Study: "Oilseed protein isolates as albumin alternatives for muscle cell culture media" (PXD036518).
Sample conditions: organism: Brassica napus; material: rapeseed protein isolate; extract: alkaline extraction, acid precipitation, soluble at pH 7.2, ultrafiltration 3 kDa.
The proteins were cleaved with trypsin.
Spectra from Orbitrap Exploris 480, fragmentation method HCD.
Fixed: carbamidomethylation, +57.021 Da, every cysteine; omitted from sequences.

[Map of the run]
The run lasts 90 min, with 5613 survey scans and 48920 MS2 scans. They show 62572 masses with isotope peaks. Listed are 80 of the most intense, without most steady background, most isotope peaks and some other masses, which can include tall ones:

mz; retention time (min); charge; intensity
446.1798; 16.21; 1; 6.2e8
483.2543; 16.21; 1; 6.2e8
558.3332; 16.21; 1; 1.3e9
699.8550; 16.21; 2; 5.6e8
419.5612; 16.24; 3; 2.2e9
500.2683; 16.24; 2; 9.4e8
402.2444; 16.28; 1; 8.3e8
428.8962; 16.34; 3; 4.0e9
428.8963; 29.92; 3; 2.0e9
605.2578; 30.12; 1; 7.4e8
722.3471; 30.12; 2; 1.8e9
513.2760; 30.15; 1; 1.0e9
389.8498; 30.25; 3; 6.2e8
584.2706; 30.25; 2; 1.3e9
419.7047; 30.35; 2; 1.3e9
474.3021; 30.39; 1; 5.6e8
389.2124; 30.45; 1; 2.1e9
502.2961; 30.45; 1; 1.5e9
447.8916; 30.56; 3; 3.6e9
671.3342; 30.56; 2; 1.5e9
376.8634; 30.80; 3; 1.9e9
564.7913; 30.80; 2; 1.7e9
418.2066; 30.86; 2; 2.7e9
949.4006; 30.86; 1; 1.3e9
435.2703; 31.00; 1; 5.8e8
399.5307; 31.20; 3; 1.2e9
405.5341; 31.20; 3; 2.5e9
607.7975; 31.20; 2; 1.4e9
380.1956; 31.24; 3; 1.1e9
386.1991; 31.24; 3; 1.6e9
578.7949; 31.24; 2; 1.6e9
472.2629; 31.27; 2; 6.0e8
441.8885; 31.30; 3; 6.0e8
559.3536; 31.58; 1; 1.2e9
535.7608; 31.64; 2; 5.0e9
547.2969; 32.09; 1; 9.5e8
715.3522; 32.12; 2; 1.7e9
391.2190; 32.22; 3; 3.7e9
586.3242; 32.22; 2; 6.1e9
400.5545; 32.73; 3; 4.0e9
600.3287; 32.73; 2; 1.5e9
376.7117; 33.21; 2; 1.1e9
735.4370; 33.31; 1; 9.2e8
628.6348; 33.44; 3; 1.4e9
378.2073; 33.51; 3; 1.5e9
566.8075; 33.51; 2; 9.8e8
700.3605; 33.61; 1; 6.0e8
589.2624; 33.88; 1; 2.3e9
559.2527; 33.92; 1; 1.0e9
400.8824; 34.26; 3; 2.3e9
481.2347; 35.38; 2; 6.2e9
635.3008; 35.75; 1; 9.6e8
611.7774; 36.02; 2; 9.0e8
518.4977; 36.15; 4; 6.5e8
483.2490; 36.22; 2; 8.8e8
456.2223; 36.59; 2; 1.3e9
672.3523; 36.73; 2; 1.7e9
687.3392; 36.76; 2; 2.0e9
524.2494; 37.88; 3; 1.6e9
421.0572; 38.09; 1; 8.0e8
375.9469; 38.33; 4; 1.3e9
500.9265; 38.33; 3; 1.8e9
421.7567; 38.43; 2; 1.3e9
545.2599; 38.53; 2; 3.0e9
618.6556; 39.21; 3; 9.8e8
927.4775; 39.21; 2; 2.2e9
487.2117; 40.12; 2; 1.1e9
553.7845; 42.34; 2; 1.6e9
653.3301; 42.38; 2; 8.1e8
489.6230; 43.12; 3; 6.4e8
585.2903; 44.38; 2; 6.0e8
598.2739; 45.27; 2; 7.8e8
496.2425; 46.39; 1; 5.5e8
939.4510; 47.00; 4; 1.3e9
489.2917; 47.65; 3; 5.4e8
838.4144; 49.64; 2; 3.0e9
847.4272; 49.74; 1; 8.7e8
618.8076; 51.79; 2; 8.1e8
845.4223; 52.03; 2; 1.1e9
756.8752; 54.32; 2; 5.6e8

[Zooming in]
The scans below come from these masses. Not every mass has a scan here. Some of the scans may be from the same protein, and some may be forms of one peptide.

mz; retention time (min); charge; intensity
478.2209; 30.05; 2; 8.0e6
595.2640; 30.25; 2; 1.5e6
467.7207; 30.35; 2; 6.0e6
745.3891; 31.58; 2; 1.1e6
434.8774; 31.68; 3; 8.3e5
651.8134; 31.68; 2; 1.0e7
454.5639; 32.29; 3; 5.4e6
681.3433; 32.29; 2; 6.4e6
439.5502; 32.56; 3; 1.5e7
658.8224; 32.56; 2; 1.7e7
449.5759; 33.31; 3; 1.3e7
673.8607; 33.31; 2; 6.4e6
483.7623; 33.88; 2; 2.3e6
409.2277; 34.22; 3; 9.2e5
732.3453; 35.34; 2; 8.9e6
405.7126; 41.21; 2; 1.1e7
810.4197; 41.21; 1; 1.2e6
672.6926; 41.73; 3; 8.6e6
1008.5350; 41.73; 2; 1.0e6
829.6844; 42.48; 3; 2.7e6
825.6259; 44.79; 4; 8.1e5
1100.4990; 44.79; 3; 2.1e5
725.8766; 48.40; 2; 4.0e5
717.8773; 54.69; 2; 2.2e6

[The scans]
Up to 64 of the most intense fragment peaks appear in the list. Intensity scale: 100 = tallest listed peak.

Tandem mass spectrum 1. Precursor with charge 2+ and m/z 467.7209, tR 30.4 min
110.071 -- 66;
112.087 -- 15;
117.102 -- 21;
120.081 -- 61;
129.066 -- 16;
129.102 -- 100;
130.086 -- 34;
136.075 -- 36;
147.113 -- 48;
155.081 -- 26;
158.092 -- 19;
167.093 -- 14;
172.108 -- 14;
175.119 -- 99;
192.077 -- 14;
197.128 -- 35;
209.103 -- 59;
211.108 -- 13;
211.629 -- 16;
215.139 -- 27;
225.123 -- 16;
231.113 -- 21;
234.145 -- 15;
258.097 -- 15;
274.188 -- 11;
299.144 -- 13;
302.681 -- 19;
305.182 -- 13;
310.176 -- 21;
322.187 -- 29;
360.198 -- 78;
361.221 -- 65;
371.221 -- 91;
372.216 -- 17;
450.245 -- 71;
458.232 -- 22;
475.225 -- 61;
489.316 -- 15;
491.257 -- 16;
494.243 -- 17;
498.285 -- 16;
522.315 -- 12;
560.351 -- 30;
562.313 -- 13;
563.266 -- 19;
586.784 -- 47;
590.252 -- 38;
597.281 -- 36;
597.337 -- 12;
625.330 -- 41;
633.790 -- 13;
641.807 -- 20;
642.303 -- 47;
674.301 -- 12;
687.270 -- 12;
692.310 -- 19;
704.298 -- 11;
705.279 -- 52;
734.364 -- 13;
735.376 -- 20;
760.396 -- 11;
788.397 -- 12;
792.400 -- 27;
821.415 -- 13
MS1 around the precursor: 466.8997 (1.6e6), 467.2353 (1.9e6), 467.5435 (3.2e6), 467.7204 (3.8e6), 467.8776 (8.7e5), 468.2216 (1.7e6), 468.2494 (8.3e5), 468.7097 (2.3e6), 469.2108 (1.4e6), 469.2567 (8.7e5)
Best candidate: ELEEEASK - 90%
Protein: BnaCnng32920D protein (BnaCnng32920D, A0A078J5N2)
Fragment matches: 129.102 (y1-H2O); 130.086 (y1-NH3); 147.113 (y1); 209.103 (y4-NH3^2+); 215.139 (a2); 225.123 (b2-H2O); 234.145 (y2); 305.182 (y3); 563.266 (y5); 674.301 (y6-H2O); 692.310 (y6)
Probably mixed in: AHIQM[Oxidation]VNDNGQR (3+), giving 175.119 (y1); 322.187 (b3); 360.198 (y3); 450.245 (b4); 597.281 (b5)

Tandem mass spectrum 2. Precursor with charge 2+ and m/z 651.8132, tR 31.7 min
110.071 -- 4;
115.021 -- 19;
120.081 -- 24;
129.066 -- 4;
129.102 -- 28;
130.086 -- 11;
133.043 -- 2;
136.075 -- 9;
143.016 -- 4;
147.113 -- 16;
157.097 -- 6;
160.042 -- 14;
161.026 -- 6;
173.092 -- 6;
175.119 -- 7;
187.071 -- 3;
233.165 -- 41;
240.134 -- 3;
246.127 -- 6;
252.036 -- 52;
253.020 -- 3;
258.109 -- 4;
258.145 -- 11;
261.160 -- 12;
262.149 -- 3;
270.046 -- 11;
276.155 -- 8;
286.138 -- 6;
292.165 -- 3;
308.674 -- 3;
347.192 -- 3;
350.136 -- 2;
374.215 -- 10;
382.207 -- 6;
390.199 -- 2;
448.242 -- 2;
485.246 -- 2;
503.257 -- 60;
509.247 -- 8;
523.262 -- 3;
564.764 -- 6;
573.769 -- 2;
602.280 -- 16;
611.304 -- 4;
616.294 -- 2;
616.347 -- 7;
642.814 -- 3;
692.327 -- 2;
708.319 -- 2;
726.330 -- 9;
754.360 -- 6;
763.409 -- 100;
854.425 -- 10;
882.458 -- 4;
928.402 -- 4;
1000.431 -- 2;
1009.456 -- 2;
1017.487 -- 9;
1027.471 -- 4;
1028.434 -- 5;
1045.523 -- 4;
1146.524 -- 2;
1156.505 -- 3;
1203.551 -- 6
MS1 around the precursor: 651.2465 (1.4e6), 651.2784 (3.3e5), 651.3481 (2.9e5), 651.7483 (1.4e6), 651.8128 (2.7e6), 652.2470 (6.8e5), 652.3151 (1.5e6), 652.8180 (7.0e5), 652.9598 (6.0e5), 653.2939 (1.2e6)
Best candidate: VGEYKDYTAEK - 99%
Protein: BnaCnng32920D protein (BnaCnng32920D, A0A078J5N2)
Fragment matches: 129.102 (a2); 130.086 (y1-NH3); 136.075 (immonium Y); 147.113 (y1); 157.097 (b2); 258.145 (a3); 276.155 (y2); 286.138 (b3); 347.192 (y3); 350.136 (internal-GEY); 448.242 (y4); 509.247 (y8^2+); 564.764 (y9-H2O^2+); 573.769 (y9^2+); 602.280 (y10^2+); 611.304 (y5); 642.814 (precursor-H2O^2+); 692.327 (b6); 708.319 (y6-H2O); 726.330 (y6); 854.425 (y7); 1009.456 (b9-H2O); 1017.487 (y8); 1027.471 (b9); 1146.524 (y9); 1156.505 (b10); 1203.551 (y10)

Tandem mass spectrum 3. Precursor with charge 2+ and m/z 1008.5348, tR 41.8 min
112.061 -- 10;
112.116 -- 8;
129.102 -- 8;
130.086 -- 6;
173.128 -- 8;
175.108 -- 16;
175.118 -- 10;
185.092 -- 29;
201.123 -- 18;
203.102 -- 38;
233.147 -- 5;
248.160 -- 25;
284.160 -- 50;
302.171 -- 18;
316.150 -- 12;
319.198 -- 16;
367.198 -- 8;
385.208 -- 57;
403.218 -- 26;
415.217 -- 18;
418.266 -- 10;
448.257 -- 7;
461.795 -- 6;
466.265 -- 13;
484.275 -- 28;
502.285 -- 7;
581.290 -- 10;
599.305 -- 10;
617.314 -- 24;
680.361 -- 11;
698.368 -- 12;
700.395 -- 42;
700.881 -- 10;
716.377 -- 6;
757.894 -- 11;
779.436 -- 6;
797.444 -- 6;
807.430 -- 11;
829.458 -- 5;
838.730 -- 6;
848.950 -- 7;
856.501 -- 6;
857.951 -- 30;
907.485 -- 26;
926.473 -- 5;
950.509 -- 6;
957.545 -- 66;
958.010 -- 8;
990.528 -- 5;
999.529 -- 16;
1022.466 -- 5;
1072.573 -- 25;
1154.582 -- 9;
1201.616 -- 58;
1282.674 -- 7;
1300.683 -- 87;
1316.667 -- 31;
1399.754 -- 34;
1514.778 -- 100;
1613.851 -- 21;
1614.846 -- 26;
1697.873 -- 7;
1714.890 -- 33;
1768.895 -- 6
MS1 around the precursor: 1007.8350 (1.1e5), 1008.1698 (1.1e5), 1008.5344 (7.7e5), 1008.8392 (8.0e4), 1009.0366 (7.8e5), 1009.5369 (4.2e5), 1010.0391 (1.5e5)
Best candidate: TTVTVDVVEDTRPGQVATK - 99%
Protein: BnaCnng32920D protein (BnaCnng32920D, A0A078J5N2)
Fragment matches: 129.102 (y1-H2O); 130.086 (y1-NH3); 173.128 (internal-TV-CO); 175.108 (a2); 185.092 (b2-H2O); 201.123 (internal-TV); 203.102 (b2); 248.160 (y2); 284.160 (b3-H2O); 302.171 (b3); 316.150 (internal-TVD); 319.198 (y3); 385.208 (b4-H2O); 403.218 (b4); 415.217 (internal-VTVD); 418.266 (y4); 484.275 (b5-H2O); 502.285 (b5); 599.305 (b6-H2O); 617.314 (b6); 698.368 (b7-H2O); 700.395 (y7); 716.377 (b7); 757.894 (y14^2+); 797.444 (b8-H2O); 807.430 (y15^2+); 848.950 (y16-H2O^2+); 856.501 (y8); 857.951 (y16^2+); 907.485 (y17^2+); 926.473 (b9-H2O); 957.545 (y9); 958.010 (y18^2+); 999.529 (precursor-H2O^2+); 1072.573 (y10); 1201.616 (y11); 1282.674 (y12-H2O); 1300.683 (y12); 1316.667 (b12); 1399.754 (y13); 1514.778 (y14); 1613.851 (y15); 1614.846 (y15 isotope); 1697.873 (b16); 1714.890 (y16); 1768.895 (b17)

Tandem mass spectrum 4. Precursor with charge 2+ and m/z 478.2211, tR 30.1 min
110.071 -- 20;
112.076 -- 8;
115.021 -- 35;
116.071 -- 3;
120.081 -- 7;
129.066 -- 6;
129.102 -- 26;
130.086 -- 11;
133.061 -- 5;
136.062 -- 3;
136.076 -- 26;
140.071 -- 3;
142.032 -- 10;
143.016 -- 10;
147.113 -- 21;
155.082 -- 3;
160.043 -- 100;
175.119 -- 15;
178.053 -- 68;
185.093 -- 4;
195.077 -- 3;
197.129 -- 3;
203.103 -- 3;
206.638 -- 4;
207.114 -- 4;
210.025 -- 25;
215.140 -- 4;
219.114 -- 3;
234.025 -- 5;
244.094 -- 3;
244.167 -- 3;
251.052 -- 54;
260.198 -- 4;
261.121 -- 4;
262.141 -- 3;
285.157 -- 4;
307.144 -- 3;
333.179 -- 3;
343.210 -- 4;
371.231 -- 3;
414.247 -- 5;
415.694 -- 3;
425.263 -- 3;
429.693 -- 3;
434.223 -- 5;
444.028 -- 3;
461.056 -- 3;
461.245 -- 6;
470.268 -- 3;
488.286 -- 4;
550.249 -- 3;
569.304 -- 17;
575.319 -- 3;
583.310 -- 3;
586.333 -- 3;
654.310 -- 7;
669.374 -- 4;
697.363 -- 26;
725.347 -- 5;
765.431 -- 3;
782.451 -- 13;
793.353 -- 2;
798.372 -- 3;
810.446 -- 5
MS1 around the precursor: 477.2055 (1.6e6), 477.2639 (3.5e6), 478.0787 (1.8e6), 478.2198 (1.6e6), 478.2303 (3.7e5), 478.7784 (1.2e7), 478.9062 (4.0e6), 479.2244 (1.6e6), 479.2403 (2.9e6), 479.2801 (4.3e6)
Best candidate: ETAGYTADK - 90%
Protein: BnaCnng32920D protein (BnaCnng32920D, A0A078J5N2)
Fragment matches: 129.102 (y1-H2O); 130.086 (y1-NH3); 136.076 (immonium Y); 147.113 (y1); 203.103 (a2); 262.141 (y2); 333.179 (y3); 434.223 (y4); 654.310 (y6); 725.347 (y7)

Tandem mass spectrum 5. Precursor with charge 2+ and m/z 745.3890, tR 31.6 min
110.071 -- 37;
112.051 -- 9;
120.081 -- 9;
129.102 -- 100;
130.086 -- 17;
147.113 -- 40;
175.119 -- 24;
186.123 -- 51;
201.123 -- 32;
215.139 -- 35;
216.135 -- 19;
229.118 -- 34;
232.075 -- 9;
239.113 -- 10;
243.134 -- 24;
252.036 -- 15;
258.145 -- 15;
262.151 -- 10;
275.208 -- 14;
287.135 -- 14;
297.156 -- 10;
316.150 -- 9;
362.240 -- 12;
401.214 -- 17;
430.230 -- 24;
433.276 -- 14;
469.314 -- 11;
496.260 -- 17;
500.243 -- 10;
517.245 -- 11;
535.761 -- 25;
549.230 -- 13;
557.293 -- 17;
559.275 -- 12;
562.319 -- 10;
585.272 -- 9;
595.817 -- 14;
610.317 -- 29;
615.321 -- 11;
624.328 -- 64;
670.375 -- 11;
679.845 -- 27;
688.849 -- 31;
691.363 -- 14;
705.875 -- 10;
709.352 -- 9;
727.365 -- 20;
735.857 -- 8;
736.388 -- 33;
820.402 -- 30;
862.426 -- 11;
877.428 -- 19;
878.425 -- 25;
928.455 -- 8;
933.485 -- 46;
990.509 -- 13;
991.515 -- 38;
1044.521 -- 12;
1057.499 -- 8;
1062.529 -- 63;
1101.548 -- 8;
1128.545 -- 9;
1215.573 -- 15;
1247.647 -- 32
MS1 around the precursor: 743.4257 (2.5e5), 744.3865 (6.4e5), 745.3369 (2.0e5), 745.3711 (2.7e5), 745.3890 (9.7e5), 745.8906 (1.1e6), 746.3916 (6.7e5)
Best candidate: LEGKELEEEASKK - 99%
Protein: BnaCnng32920D protein (BnaCnng32920D, A0A078J5N2)
Fragment matches: 129.102 (y1-H2O); 130.086 (y1-NH3); 147.113 (y1); 186.123 (internal-GK); 215.139 (a2); 216.135 (internal-SK); 243.134 (b2); 258.145 (internal-KE); 275.208 (y2); 362.240 (y3); 433.276 (y4); 557.293 (b5); 562.319 (y5); 595.817 (y10^2+); 615.321 (y11-H2O^2+); 624.328 (y11^2+); 670.375 (b6); 679.845 (y12-H2O^2+); 688.849 (y12^2+); 691.363 (y6); 736.388 (precursor-H2O^2+); 820.402 (y7); 928.455 (b8); 933.485 (y8); 1044.521 (y9-H2O); 1057.499 (b9); 1062.529 (y9); 1128.545 (b10); 1215.573 (b11); 1247.647 (y11)

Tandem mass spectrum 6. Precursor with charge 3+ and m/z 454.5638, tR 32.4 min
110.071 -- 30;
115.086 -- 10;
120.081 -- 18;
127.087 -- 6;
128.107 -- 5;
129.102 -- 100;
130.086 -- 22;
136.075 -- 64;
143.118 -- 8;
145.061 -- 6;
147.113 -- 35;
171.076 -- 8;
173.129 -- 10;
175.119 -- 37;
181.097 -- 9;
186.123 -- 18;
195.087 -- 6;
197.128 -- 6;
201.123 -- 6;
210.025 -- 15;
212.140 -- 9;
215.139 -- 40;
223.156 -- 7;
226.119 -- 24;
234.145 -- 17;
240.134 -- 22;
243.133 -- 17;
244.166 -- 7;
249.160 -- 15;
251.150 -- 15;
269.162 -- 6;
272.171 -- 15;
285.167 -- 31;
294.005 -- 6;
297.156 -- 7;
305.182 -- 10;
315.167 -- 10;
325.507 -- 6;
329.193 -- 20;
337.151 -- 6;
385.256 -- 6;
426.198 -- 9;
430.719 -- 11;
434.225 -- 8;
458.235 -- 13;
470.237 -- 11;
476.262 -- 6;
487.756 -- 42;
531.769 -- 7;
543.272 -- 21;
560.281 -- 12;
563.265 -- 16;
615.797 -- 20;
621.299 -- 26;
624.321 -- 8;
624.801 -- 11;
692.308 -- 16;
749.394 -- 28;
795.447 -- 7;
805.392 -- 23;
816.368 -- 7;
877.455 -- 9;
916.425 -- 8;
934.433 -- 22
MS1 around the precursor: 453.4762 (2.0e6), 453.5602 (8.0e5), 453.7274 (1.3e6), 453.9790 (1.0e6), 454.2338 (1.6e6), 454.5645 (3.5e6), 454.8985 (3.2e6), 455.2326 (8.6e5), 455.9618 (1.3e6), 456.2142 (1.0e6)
Against scan 5, this peptide measures about 128.09 Da lighter. Shared peaks include scan 5's b2 and y1. Shifted by that mass: scan 5's y3 to 234.145 (y2 here), y4 to 305.182 (y3 here), y5 to 434.225 (y4 here), y6 to 563.265 (y5 here), y7 to 692.308 (y6 here).
Best candidate: LEGKELEEEASK - 99%
Protein: BnaCnng32920D protein (BnaCnng32920D, A0A078J5N2)
Fragment matches: 129.102 (y1-H2O); 130.086 (y1-NH3); 147.113 (y1); 215.139 (a2); 234.145 (y2); 243.133 (b2); 297.156 (internal-EGK-H2O); 305.182 (y3); 315.167 (internal-EGK); 434.225 (y4); 531.769 (y9^2+); 560.281 (y10^2+); 563.265 (y5); 615.797 (y11-H2O^2+); 624.801 (y11^2+); 692.308 (y6); 805.392 (y7); 916.425 (y8-H2O); 934.433 (y8)

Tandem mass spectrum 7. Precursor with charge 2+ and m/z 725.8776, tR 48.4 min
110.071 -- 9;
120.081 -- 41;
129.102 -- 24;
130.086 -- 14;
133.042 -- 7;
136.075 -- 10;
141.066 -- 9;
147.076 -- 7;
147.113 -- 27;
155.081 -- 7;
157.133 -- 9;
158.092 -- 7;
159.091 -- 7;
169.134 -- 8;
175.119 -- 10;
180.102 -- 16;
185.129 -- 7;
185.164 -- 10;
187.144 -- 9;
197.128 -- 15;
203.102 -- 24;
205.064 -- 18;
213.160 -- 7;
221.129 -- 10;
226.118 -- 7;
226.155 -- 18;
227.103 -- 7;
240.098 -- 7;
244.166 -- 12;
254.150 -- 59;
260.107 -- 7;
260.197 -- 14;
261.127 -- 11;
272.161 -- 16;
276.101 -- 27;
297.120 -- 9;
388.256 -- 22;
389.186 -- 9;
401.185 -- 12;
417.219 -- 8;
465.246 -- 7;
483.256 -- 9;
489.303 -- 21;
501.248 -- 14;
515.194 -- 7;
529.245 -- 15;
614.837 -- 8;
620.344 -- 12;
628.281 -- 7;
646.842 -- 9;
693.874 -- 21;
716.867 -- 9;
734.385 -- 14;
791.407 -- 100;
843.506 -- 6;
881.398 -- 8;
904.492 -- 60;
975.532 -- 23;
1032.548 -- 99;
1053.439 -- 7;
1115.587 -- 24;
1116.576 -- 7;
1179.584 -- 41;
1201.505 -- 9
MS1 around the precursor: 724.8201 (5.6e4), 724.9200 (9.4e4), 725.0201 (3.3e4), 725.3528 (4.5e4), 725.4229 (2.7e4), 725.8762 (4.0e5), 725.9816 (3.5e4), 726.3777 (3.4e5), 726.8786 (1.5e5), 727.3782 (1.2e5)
Best candidate: GTIM[Oxidation]GALGNMTGAIK - 90%
Protein: BnaCnng32920D protein (BnaCnng32920D, A0A078J5N2)
Fragment matches: 129.102 (y1-H2O); 130.086 (y1-NH3); 141.066 (b2-H2O); 147.113 (y1); 157.133 (internal-AL-CO); 185.129 (internal-AL); 205.064 (internal-M[Oxidation]G); 244.166 (a3); 254.150 (b3-H2O); 260.197 (y2); 261.127 (internal-IM[Oxidation]); 272.161 (b3); 276.101 (internal-M[Oxidation]GA); 388.256 (y4); 389.186 (internal-IM[Oxidation]GA); 401.185 (b4-H2O); 483.256 (b6-CH4SO); 489.303 (y5); 529.245 (b6-H2O); 614.837 (y13-CH4SO^2+); 620.344 (y6); 646.842 (y13^2+); 693.874 (precursor-CH4SO^2+); 716.867 (precursor-H2O^2+); 734.385 (y7); 791.407 (y8); 904.492 (y9); 975.532 (y10); 1032.548 (y11); 1115.587 (y12-CH4SO); 1179.584 (y12)

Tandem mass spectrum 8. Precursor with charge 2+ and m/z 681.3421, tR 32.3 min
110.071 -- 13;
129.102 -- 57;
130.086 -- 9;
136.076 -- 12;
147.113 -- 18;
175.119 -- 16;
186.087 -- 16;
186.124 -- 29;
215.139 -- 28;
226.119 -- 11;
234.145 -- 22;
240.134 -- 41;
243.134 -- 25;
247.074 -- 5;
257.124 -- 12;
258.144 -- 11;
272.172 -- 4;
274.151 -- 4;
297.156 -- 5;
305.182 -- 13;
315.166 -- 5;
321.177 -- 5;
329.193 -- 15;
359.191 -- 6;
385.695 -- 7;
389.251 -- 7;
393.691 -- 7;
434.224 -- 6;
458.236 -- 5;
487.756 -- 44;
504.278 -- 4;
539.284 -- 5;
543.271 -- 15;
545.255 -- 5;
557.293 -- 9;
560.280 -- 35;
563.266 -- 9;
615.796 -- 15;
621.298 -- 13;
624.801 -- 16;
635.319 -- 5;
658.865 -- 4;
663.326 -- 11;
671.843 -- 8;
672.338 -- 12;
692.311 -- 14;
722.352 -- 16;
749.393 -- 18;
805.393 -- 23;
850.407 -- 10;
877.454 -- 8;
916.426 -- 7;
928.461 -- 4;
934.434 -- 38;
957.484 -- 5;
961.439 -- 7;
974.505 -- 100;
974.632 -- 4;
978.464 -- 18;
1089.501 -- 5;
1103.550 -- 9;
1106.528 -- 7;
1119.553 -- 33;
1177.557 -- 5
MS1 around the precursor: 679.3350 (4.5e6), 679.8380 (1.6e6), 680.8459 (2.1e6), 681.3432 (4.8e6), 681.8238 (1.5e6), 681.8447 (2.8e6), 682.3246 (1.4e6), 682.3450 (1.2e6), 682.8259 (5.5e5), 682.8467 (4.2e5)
Same neutral mass as scan 6, at another charge and at about the same time. Shared peaks include that scan's y3, y4, y5, y6, y7, y8, y10^2+ and y11^2+.
Best candidate: LEGKELEEEASK - 99%
Protein: BnaCnng32920D protein (BnaCnng32920D, A0A078J5N2)
Fragment matches: 129.102 (y1-H2O); 130.086 (y1-NH3); 147.113 (y1); 215.139 (a2); 234.145 (y2); 243.134 (b2); 297.156 (internal-EGK-H2O); 305.182 (y3); 315.166 (internal-EGK); 434.224 (y4); 539.284 (b5-H2O); 545.255 (y5-H2O); 557.293 (b5); 560.280 (y10^2+); 563.266 (y5); 615.796 (y11-H2O^2+); 624.801 (y11^2+); 672.338 (precursor-H2O^2+); 692.311 (y6); 805.393 (y7); 916.426 (y8-H2O); 928.461 (b8); 934.434 (y8); 1119.553 (y10)
Probably mixed in: ANAQQQSMDTIR (2+), giving 175.119 (y1); 186.087 (b2); 257.124 (b3); 389.251 (y3); 504.278 (y4); 635.319 (y5); 722.352 (y6); 850.407 (y7); 978.464 (y8); 1106.528 (y9); 1177.557 (y10)

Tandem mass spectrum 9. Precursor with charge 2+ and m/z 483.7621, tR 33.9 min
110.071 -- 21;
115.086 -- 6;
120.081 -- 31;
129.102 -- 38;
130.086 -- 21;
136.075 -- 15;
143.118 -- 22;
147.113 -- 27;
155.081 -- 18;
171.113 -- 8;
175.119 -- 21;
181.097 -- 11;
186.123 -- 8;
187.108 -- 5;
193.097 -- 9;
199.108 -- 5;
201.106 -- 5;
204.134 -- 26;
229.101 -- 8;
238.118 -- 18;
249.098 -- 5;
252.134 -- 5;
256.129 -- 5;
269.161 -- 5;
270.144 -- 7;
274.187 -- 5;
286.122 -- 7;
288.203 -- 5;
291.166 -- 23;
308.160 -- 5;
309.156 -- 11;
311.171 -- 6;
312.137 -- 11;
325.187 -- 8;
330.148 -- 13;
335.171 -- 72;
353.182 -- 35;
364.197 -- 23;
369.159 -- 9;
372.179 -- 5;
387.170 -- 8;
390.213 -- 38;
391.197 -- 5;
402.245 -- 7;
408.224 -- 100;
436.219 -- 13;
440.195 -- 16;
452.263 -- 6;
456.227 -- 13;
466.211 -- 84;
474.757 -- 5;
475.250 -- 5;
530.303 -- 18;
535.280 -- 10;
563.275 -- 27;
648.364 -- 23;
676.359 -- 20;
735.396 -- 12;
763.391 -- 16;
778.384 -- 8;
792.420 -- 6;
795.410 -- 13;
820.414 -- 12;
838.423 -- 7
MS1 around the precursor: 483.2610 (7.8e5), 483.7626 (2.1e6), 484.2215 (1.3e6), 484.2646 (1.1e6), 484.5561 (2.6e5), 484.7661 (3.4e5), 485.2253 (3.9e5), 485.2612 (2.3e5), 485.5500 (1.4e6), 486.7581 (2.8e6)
Best candidate: RAMGFLSGK - 99%
Protein: BnaCnng32920D protein (BnaCnng32920D, A0A078J5N2)
Fragment matches: 120.081 (immonium F); 129.102 (y1-H2O); 130.086 (y1-NH3); 147.113 (y1); 186.123 (y2-H2O); 187.108 (y2-NH3); 204.134 (y2); 291.166 (y3); 474.757 (precursor-H2O^2+); 475.250 (precursor-NH3^2+); 535.280 (a5); 563.275 (b5); 648.364 (a6); 676.359 (b6); 735.396 (a7); 763.391 (b7); 792.420 (a8); 820.414 (b8)

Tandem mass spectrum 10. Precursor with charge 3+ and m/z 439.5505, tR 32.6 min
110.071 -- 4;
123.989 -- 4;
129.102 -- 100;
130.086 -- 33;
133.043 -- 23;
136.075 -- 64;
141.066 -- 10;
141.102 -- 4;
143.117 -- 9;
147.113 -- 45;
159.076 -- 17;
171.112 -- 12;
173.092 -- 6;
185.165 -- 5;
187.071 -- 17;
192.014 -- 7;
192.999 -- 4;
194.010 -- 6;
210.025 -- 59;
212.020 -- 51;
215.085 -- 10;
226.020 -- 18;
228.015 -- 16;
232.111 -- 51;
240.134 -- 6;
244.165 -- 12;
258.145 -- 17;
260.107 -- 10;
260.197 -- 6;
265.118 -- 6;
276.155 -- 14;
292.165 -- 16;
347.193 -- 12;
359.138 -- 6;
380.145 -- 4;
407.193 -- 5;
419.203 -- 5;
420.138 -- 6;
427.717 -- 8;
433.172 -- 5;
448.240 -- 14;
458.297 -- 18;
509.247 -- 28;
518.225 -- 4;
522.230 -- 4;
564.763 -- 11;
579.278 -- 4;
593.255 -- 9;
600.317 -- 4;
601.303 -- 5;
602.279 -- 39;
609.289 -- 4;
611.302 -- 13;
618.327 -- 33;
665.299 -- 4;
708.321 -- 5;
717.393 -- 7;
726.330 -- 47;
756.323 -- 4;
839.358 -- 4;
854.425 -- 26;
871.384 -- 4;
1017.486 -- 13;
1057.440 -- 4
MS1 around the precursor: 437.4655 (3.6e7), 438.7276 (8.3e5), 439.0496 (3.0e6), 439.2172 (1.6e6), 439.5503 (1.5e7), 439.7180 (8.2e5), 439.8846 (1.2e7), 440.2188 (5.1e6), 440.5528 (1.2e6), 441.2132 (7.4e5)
Best candidate: LGEYKDYTAEK - 99%
Protein: BnaCnng32920D protein (BnaCnng32920D, A0A078J5N2)
Fragment matches: 129.102 (y1-H2O); 130.086 (y1-NH3); 136.075 (immonium Y); 143.117 (a2); 147.113 (y1); 159.076 (internal-GE-CO); 171.112 (b2); 173.092 (internal-TA); 187.071 (internal-GE); 258.145 (y2-H2O); 265.118 (internal-YT); 276.155 (y2); 292.165 (internal-YK); 347.193 (y3); 380.145 (internal-DYT); 407.193 (internal-YKD); 419.203 (y7-NH3^2+); 427.717 (y7^2+); 448.240 (y4); 509.247 (y8^2+); 564.763 (y9-H2O^2+); 602.279 (y10^2+); 611.302 (y5); 708.321 (y6-H2O); 726.330 (y6); 854.425 (y7); 1017.486 (y8)

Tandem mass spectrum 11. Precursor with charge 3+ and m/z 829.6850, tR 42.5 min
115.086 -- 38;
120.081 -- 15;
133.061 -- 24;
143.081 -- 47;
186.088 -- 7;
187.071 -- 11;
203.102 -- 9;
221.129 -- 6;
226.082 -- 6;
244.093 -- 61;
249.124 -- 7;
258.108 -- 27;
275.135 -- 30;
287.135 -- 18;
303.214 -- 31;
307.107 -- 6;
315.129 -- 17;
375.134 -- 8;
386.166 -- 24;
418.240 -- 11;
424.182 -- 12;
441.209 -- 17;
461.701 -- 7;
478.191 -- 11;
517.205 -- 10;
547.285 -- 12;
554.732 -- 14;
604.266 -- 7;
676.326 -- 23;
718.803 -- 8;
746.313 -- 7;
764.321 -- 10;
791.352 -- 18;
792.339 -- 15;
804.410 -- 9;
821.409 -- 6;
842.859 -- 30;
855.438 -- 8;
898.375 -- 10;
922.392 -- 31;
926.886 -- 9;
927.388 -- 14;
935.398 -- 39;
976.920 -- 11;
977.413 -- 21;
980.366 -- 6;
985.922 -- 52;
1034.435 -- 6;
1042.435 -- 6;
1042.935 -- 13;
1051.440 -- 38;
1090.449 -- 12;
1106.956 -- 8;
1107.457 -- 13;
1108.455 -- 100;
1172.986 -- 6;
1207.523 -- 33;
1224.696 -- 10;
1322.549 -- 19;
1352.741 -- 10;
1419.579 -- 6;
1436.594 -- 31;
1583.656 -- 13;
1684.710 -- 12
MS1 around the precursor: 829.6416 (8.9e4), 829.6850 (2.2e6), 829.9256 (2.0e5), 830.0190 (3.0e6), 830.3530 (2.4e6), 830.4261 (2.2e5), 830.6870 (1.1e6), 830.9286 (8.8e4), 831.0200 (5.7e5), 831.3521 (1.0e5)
Best candidate: AADQMTGQTFNDVGEMDEEDRK - 99%
Protein: BnaCnng32920D protein (BnaCnng32920D, A0A078J5N2)
Fragment matches: 115.086 (a2); 120.081 (immonium F); 143.081 (b2); 186.088 (internal-GQ); 187.071 (internal-AD); 221.129 (internal-TF-CO); 244.093 (internal-DQ); 249.124 (internal-TF); 258.108 (b3); 287.135 (internal-TGQ); 303.214 (y2); 315.129 (internal-ADQ); 375.134 (internal-DQM); 386.166 (b4); 418.240 (y3); 461.701 (y7^2+); 478.191 (internal-TFND); 517.205 (b5); 547.285 (y4); 554.732 (y9^2+); 604.266 (y10^2+); 676.326 (y5); 718.803 (y12^2+); 791.352 (y6); 792.339 (y13^2+); 842.859 (y14^2+); 898.375 (y15-NH3^2+); 922.392 (y7); 926.886 (y16-NH3^2+); 927.388 (y16-NH3^2+ isotope); 935.398 (y16^2+); 976.920 (y17-H2O^2+); 977.413 (y17-NH3^2+); 985.922 (y17^2+); 1042.435 (y18-H2O^2+); 1042.935 (y18-NH3^2+); 1090.449 (y9-H2O); 1106.956 (y19-NH3^2+); 1107.457 (y19-NH3^2+ isotope); 1108.455 (y9); 1172.986 (y20^2+); 1207.523 (y10); 1322.549 (y11); 1419.579 (b14-NH3); 1583.656 (y13); 1684.710 (y14)

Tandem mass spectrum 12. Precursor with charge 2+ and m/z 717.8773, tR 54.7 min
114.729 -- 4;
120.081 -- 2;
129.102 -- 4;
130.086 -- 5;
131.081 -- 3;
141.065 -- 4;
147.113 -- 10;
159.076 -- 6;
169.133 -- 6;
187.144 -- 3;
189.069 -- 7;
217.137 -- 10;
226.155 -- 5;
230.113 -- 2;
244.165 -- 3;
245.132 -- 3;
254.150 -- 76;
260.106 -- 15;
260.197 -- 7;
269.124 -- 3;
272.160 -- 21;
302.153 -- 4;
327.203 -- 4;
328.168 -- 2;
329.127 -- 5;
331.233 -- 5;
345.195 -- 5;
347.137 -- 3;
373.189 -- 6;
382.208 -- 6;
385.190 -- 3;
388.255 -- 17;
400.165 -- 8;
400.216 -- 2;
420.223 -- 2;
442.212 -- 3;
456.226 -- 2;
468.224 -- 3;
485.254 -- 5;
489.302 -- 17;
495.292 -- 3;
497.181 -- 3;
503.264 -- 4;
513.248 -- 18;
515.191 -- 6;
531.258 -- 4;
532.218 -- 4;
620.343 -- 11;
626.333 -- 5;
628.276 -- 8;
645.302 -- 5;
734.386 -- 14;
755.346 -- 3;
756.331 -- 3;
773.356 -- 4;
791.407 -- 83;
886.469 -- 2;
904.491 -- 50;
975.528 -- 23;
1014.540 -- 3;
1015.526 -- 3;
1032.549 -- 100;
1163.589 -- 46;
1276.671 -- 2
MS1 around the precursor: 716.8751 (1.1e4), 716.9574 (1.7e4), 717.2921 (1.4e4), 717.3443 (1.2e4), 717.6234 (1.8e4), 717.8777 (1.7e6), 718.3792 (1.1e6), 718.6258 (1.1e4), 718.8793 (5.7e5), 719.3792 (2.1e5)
Compared with scan 7, this peptide measures about 16.00 Da lighter. The peaks in common include that scan's y4, y5, y6, y7, y8, y9, y10 and y11. Shifted by that mass: that scan's y12 to 1163.589.
Best candidate: GTIMGALGNMTGAIK - 99%
Protein: BnaCnng32920D protein (BnaCnng32920D, A0A078J5N2)
Fragment matches: 129.102 (y1-H2O); 130.086 (y1-NH3); 131.081 (a2); 141.065 (b2-H2O); 147.113 (y1); 159.076 (b2); 189.069 (internal-MG); 217.137 (internal-IM-CO); 230.113 (internal-TGA); 244.165 (a3); 245.132 (internal-IM); 254.150 (b3-H2O); 260.106 (internal-MGA); 260.197 (y2); 272.160 (b3); 302.153 (internal-IMG); 329.127 (internal-NMT-H2O); 331.233 (y3); 347.137 (internal-NMT); 373.189 (internal-IMGA); 385.190 (b4-H2O); 388.255 (y4); 442.212 (b5-H2O); 489.302 (y5); 503.264 (a6); 513.248 (b6-H2O); 531.258 (b6); 620.343 (y6); 626.333 (b7-H2O); 734.386 (y7); 791.407 (y8); 904.491 (y9); 975.528 (y10); 1014.540 (y11-H2O); 1015.526 (y11-NH3); 1032.549 (y11); 1163.589 (y12); 1276.671 (y13)

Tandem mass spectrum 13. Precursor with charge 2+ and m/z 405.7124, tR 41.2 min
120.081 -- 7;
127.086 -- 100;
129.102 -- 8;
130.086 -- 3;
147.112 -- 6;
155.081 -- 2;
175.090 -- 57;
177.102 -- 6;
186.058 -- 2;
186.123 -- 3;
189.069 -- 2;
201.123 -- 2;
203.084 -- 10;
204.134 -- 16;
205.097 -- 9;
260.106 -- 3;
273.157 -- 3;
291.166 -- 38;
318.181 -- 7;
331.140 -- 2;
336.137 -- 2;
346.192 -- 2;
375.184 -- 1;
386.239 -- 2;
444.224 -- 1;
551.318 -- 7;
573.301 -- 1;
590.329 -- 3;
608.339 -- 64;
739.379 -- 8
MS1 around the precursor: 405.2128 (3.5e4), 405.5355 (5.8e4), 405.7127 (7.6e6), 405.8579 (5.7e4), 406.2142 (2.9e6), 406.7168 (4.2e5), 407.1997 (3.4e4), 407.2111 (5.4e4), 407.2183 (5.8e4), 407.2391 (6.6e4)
Against scan 9, the neutral mass is about 156.10 Da lighter. Recurring here: scan 9's y1, y2 and y3.
Best candidate: AMGFLSGK - 99%
Protein: BnaCnng32920D protein (BnaCnng32920D, A0A078J5N2)
Fragment matches: 120.081 (immonium F); 129.102 (y1-H2O); 130.086 (y1-NH3); 147.112 (y1); 175.090 (a2); 177.102 (internal-GF-CO); 186.123 (y2-H2O); 189.069 (internal-MG); 201.123 (internal-LS); 203.084 (b2); 204.134 (y2); 205.097 (internal-GF); 260.106 (b3); 273.157 (y3-H2O); 291.166 (y3); 318.181 (internal-GFL); 336.137 (internal-MGF); 386.239 (y4-H2O); 551.318 (y5); 590.329 (y6-H2O); 608.339 (y6); 739.379 (y7)

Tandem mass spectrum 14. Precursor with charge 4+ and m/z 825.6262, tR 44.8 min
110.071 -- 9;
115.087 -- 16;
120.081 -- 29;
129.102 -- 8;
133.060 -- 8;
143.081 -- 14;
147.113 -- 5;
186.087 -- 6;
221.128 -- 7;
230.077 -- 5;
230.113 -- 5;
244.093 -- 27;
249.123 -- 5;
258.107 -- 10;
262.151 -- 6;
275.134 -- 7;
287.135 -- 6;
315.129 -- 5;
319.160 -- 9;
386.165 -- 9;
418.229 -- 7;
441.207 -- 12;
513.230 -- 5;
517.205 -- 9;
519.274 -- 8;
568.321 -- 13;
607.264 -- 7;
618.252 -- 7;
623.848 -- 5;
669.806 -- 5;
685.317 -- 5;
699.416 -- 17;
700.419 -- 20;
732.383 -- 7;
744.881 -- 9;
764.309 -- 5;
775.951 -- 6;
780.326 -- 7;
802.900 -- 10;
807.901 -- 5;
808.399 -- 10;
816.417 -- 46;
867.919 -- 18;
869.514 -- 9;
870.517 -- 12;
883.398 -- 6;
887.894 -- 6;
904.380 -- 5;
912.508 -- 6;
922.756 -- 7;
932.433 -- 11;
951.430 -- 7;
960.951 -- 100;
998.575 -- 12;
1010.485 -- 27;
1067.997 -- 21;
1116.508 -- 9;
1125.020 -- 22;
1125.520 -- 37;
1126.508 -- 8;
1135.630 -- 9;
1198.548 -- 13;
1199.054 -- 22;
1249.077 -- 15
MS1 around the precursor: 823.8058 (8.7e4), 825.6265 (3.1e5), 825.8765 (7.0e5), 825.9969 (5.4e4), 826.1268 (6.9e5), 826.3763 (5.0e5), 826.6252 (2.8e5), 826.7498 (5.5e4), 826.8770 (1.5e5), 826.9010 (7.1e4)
Relative to scan 11, the neutral mass is about 812.44 Da heavier. Shared peaks include scan 11's b2, b3, b4 and b5. Shifted by that mass, divided by the ion's charge: scan 11's y7^2+ to 867.919 (y15^2+ here), y9^2+ to 960.951 (y17^2+ here), y10^2+ to 1010.485 (y18^2+ here), y12^2+ to 1125.020 (y20^2+ here), y13^2+ to 1198.548 (y21^2+ here).
Best candidate: AADQMTGQTFNDVGEMDEEDRKVNVTVGDK - 99%
Protein: BnaCnng32920D protein (BnaCnng32920D, A0A078J5N2)
Fragment matches: 115.087 (a2); 120.081 (immonium F); 129.102 (y1-H2O); 143.081 (b2); 147.113 (y1); 186.087 (internal-GQ); 221.128 (internal-TF-CO); 230.077 (internal-ND); 230.113 (a3); 244.093 (internal-DQ); 249.123 (internal-TF); 258.107 (b3); 287.135 (internal-TGQ); 315.129 (internal-ADQ); 319.160 (y3); 386.165 (b4); 418.229 (y4); 517.205 (b5); 519.274 (y5); 618.252 (b6); 732.383 (y7); 744.881 (y13^2+); 867.919 (y15^2+); 904.380 (b9); 932.433 (y16^2+); 960.951 (y17^2+); 1010.485 (y18^2+); 1067.997 (y19^2+); 1116.508 (y20-NH3^2+); 1125.020 (y20^2+); 1125.520 (y20^2+ isotope); 1198.548 (y21^2+); 1199.054 (y21^2+ isotope); 1249.077 (y22^2+)

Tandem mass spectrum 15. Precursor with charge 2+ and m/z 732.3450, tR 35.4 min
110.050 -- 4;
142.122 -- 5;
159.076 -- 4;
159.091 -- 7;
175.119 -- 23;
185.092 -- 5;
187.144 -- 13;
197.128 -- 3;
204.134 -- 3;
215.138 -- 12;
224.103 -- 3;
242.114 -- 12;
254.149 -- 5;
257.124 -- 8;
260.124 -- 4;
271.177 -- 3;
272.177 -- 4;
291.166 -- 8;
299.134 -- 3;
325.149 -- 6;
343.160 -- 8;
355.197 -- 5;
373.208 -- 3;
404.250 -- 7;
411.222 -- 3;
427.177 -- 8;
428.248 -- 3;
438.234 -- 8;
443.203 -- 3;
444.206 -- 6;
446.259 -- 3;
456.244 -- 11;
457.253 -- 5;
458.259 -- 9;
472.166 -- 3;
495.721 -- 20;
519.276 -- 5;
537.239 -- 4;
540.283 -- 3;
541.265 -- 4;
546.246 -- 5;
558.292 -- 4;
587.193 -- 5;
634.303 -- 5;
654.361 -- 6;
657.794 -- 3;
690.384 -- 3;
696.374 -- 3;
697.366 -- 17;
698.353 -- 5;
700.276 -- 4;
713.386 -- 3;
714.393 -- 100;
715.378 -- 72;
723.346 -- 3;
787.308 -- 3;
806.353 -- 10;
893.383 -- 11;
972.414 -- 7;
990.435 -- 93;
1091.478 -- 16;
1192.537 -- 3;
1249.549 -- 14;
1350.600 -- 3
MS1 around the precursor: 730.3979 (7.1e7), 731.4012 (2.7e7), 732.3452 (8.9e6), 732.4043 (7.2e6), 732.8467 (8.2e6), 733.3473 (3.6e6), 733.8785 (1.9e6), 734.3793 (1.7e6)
Best candidate: LTGTTPSGDDDLSGK - 99%
Protein: BnaCnng32920D protein (BnaCnng32920D, A0A078J5N2)
Fragment matches: 159.076 (internal-TG); 185.092 (internal-PS); 187.144 (a2); 197.128 (b2-H2O); 204.134 (y2); 215.138 (b2); 224.103 (internal-PSG-H2O); 242.114 (internal-PSG); 254.149 (b3-H2O); 260.124 (internal-TGT); 291.166 (y3); 343.160 (internal-TPSG); 355.197 (b4-H2O); 373.208 (b4); 404.250 (y4); 456.244 (b5-H2O); 472.166 (internal-PSGDD); 495.721 (y10^2+); 519.276 (y5); 537.239 (y11-H2O^2+); 546.246 (y11^2+); 587.193 (internal-PSGDDD); 634.303 (y6); 723.346 (precursor-H2O^2+); 806.353 (y8); 893.383 (y9); 990.435 (y10); 1091.478 (y11); 1192.537 (y12); 1249.549 (y13); 1350.600 (y14)

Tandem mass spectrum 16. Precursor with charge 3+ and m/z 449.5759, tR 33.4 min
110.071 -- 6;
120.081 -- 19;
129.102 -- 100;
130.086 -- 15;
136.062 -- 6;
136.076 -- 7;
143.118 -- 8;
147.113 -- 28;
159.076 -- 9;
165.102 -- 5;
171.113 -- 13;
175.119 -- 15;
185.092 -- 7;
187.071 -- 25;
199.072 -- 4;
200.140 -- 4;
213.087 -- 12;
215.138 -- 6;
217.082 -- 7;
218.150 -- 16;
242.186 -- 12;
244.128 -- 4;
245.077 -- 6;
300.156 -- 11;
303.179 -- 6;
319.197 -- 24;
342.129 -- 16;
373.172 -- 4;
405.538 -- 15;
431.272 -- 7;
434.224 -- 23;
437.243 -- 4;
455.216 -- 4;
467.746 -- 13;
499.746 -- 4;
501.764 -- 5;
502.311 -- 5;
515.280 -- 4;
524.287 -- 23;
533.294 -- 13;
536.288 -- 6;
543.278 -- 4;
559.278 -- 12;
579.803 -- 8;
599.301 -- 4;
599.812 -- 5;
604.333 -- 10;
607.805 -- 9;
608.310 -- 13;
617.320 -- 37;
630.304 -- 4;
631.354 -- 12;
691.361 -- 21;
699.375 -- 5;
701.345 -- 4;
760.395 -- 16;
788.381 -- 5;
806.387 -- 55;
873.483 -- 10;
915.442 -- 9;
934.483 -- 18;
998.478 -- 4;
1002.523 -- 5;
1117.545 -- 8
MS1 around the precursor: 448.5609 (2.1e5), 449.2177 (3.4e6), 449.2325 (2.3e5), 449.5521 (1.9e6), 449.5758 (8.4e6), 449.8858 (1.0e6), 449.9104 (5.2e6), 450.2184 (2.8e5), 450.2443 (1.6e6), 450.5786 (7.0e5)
Best candidate: IGELKDSAVDTAK - 99%
Protein: BnaCnng32920D protein (BnaCnng32920D, A0A078J5N2)
Fragment matches: 129.102 (y1-H2O); 130.086 (y1-NH3); 143.118 (a2); 147.113 (y1); 159.076 (internal-SA); 171.113 (b2); 187.071 (internal-GE); 199.072 (internal-DT-H2O); 200.140 (y2-H2O); 217.082 (internal-DT); 218.150 (y2); 242.186 (internal-LK); 244.128 (internal-KD); 300.156 (b3); 319.197 (y3); 373.172 (internal-DSAV); 434.224 (y4); 467.746 (y9^2+); 515.280 (y5-H2O); 524.287 (y10^2+); 533.294 (y5); 579.803 (y11-H2O^2+); 604.333 (y6); 608.310 (y12-H2O^2+); 617.320 (y12^2+); 691.361 (y7); 788.381 (y8-H2O); 806.387 (y8); 934.483 (y9)
Probably mixed in: MPDELEEAKQR (3+), giving 175.119 (y1); 303.179 (y2); 431.272 (y3); 502.311 (y4); 631.354 (y5); 760.395 (y6); 873.483 (y7); 1002.523 (y8); 1117.545 (y9)

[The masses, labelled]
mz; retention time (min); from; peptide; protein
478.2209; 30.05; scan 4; ETAGYTADK; BnaCnng32920D protein (A0A078J5N2)
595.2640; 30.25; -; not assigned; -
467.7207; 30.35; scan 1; ELEEEASK; BnaCnng32920D protein (A0A078J5N2)
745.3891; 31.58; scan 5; LEGKELEEEASKK; BnaCnng32920D protein (A0A078J5N2)
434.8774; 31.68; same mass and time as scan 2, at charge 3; VGEYKDYTAEK; BnaCnng32920D protein (A0A078J5N2)
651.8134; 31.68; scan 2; VGEYKDYTAEK; BnaCnng32920D protein (A0A078J5N2)
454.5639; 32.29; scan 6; LEGKELEEEASK; BnaCnng32920D protein (A0A078J5N2)
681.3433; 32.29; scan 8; LEGKELEEEASK; BnaCnng32920D protein (A0A078J5N2)
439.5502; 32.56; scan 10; LGEYKDYTAEK; BnaCnng32920D protein (A0A078J5N2)
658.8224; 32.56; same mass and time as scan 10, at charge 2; LGEYKDYTAEK; BnaCnng32920D protein (A0A078J5N2)
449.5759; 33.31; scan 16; IGELKDSAVDTAK; BnaCnng32920D protein (A0A078J5N2)
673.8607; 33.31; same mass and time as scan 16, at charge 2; IGELKDSAVDTAK; BnaCnng32920D protein (A0A078J5N2)
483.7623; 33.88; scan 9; RAMGFLSGK; BnaCnng32920D protein (A0A078J5N2)
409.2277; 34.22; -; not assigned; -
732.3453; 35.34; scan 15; LTGTTPSGDDDLSGK; BnaCnng32920D protein (A0A078J5N2)
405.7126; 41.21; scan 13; AMGFLSGK; BnaCnng32920D protein (A0A078J5N2)
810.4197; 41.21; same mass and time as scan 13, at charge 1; AMGFLSGK; BnaCnng32920D protein (A0A078J5N2)
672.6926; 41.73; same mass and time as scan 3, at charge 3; TTVTVDVVEDTRPGQVATK; BnaCnng32920D protein (A0A078J5N2)
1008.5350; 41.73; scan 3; TTVTVDVVEDTRPGQVATK; BnaCnng32920D protein (A0A078J5N2)
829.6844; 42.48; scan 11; AADQMTGQTFNDVGEMDEEDRK; BnaCnng32920D protein (A0A078J5N2)
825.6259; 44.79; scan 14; AADQMTGQTFNDVGEMDEEDRKVNVTVGDK; BnaCnng32920D protein (A0A078J5N2)
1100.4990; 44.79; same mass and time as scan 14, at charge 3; AADQMTGQTFNDVGEMDEEDRKVNVTVGDK; BnaCnng32920D protein (A0A078J5N2)
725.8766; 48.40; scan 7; GTIM[Oxidation]GALGNMTGAIK; BnaCnng32920D protein (A0A078J5N2)
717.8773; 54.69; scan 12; GTIMGALGNMTGAIK; BnaCnng32920D protein (A0A078J5N2)

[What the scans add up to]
- Scans 1, 2, 3, 4, 5, 6, 7, 8, 9, 10, 11, 12, 13, 14, 15 and 16: 14 peptides of BnaCnng32920D protein (BnaCnng32920D, A0A078J5N2). These scans cover residues 143-153, 229-237, 249-259, 271-292, 327-339, 367-381, 384-417 and 420-449 of its 452 residues.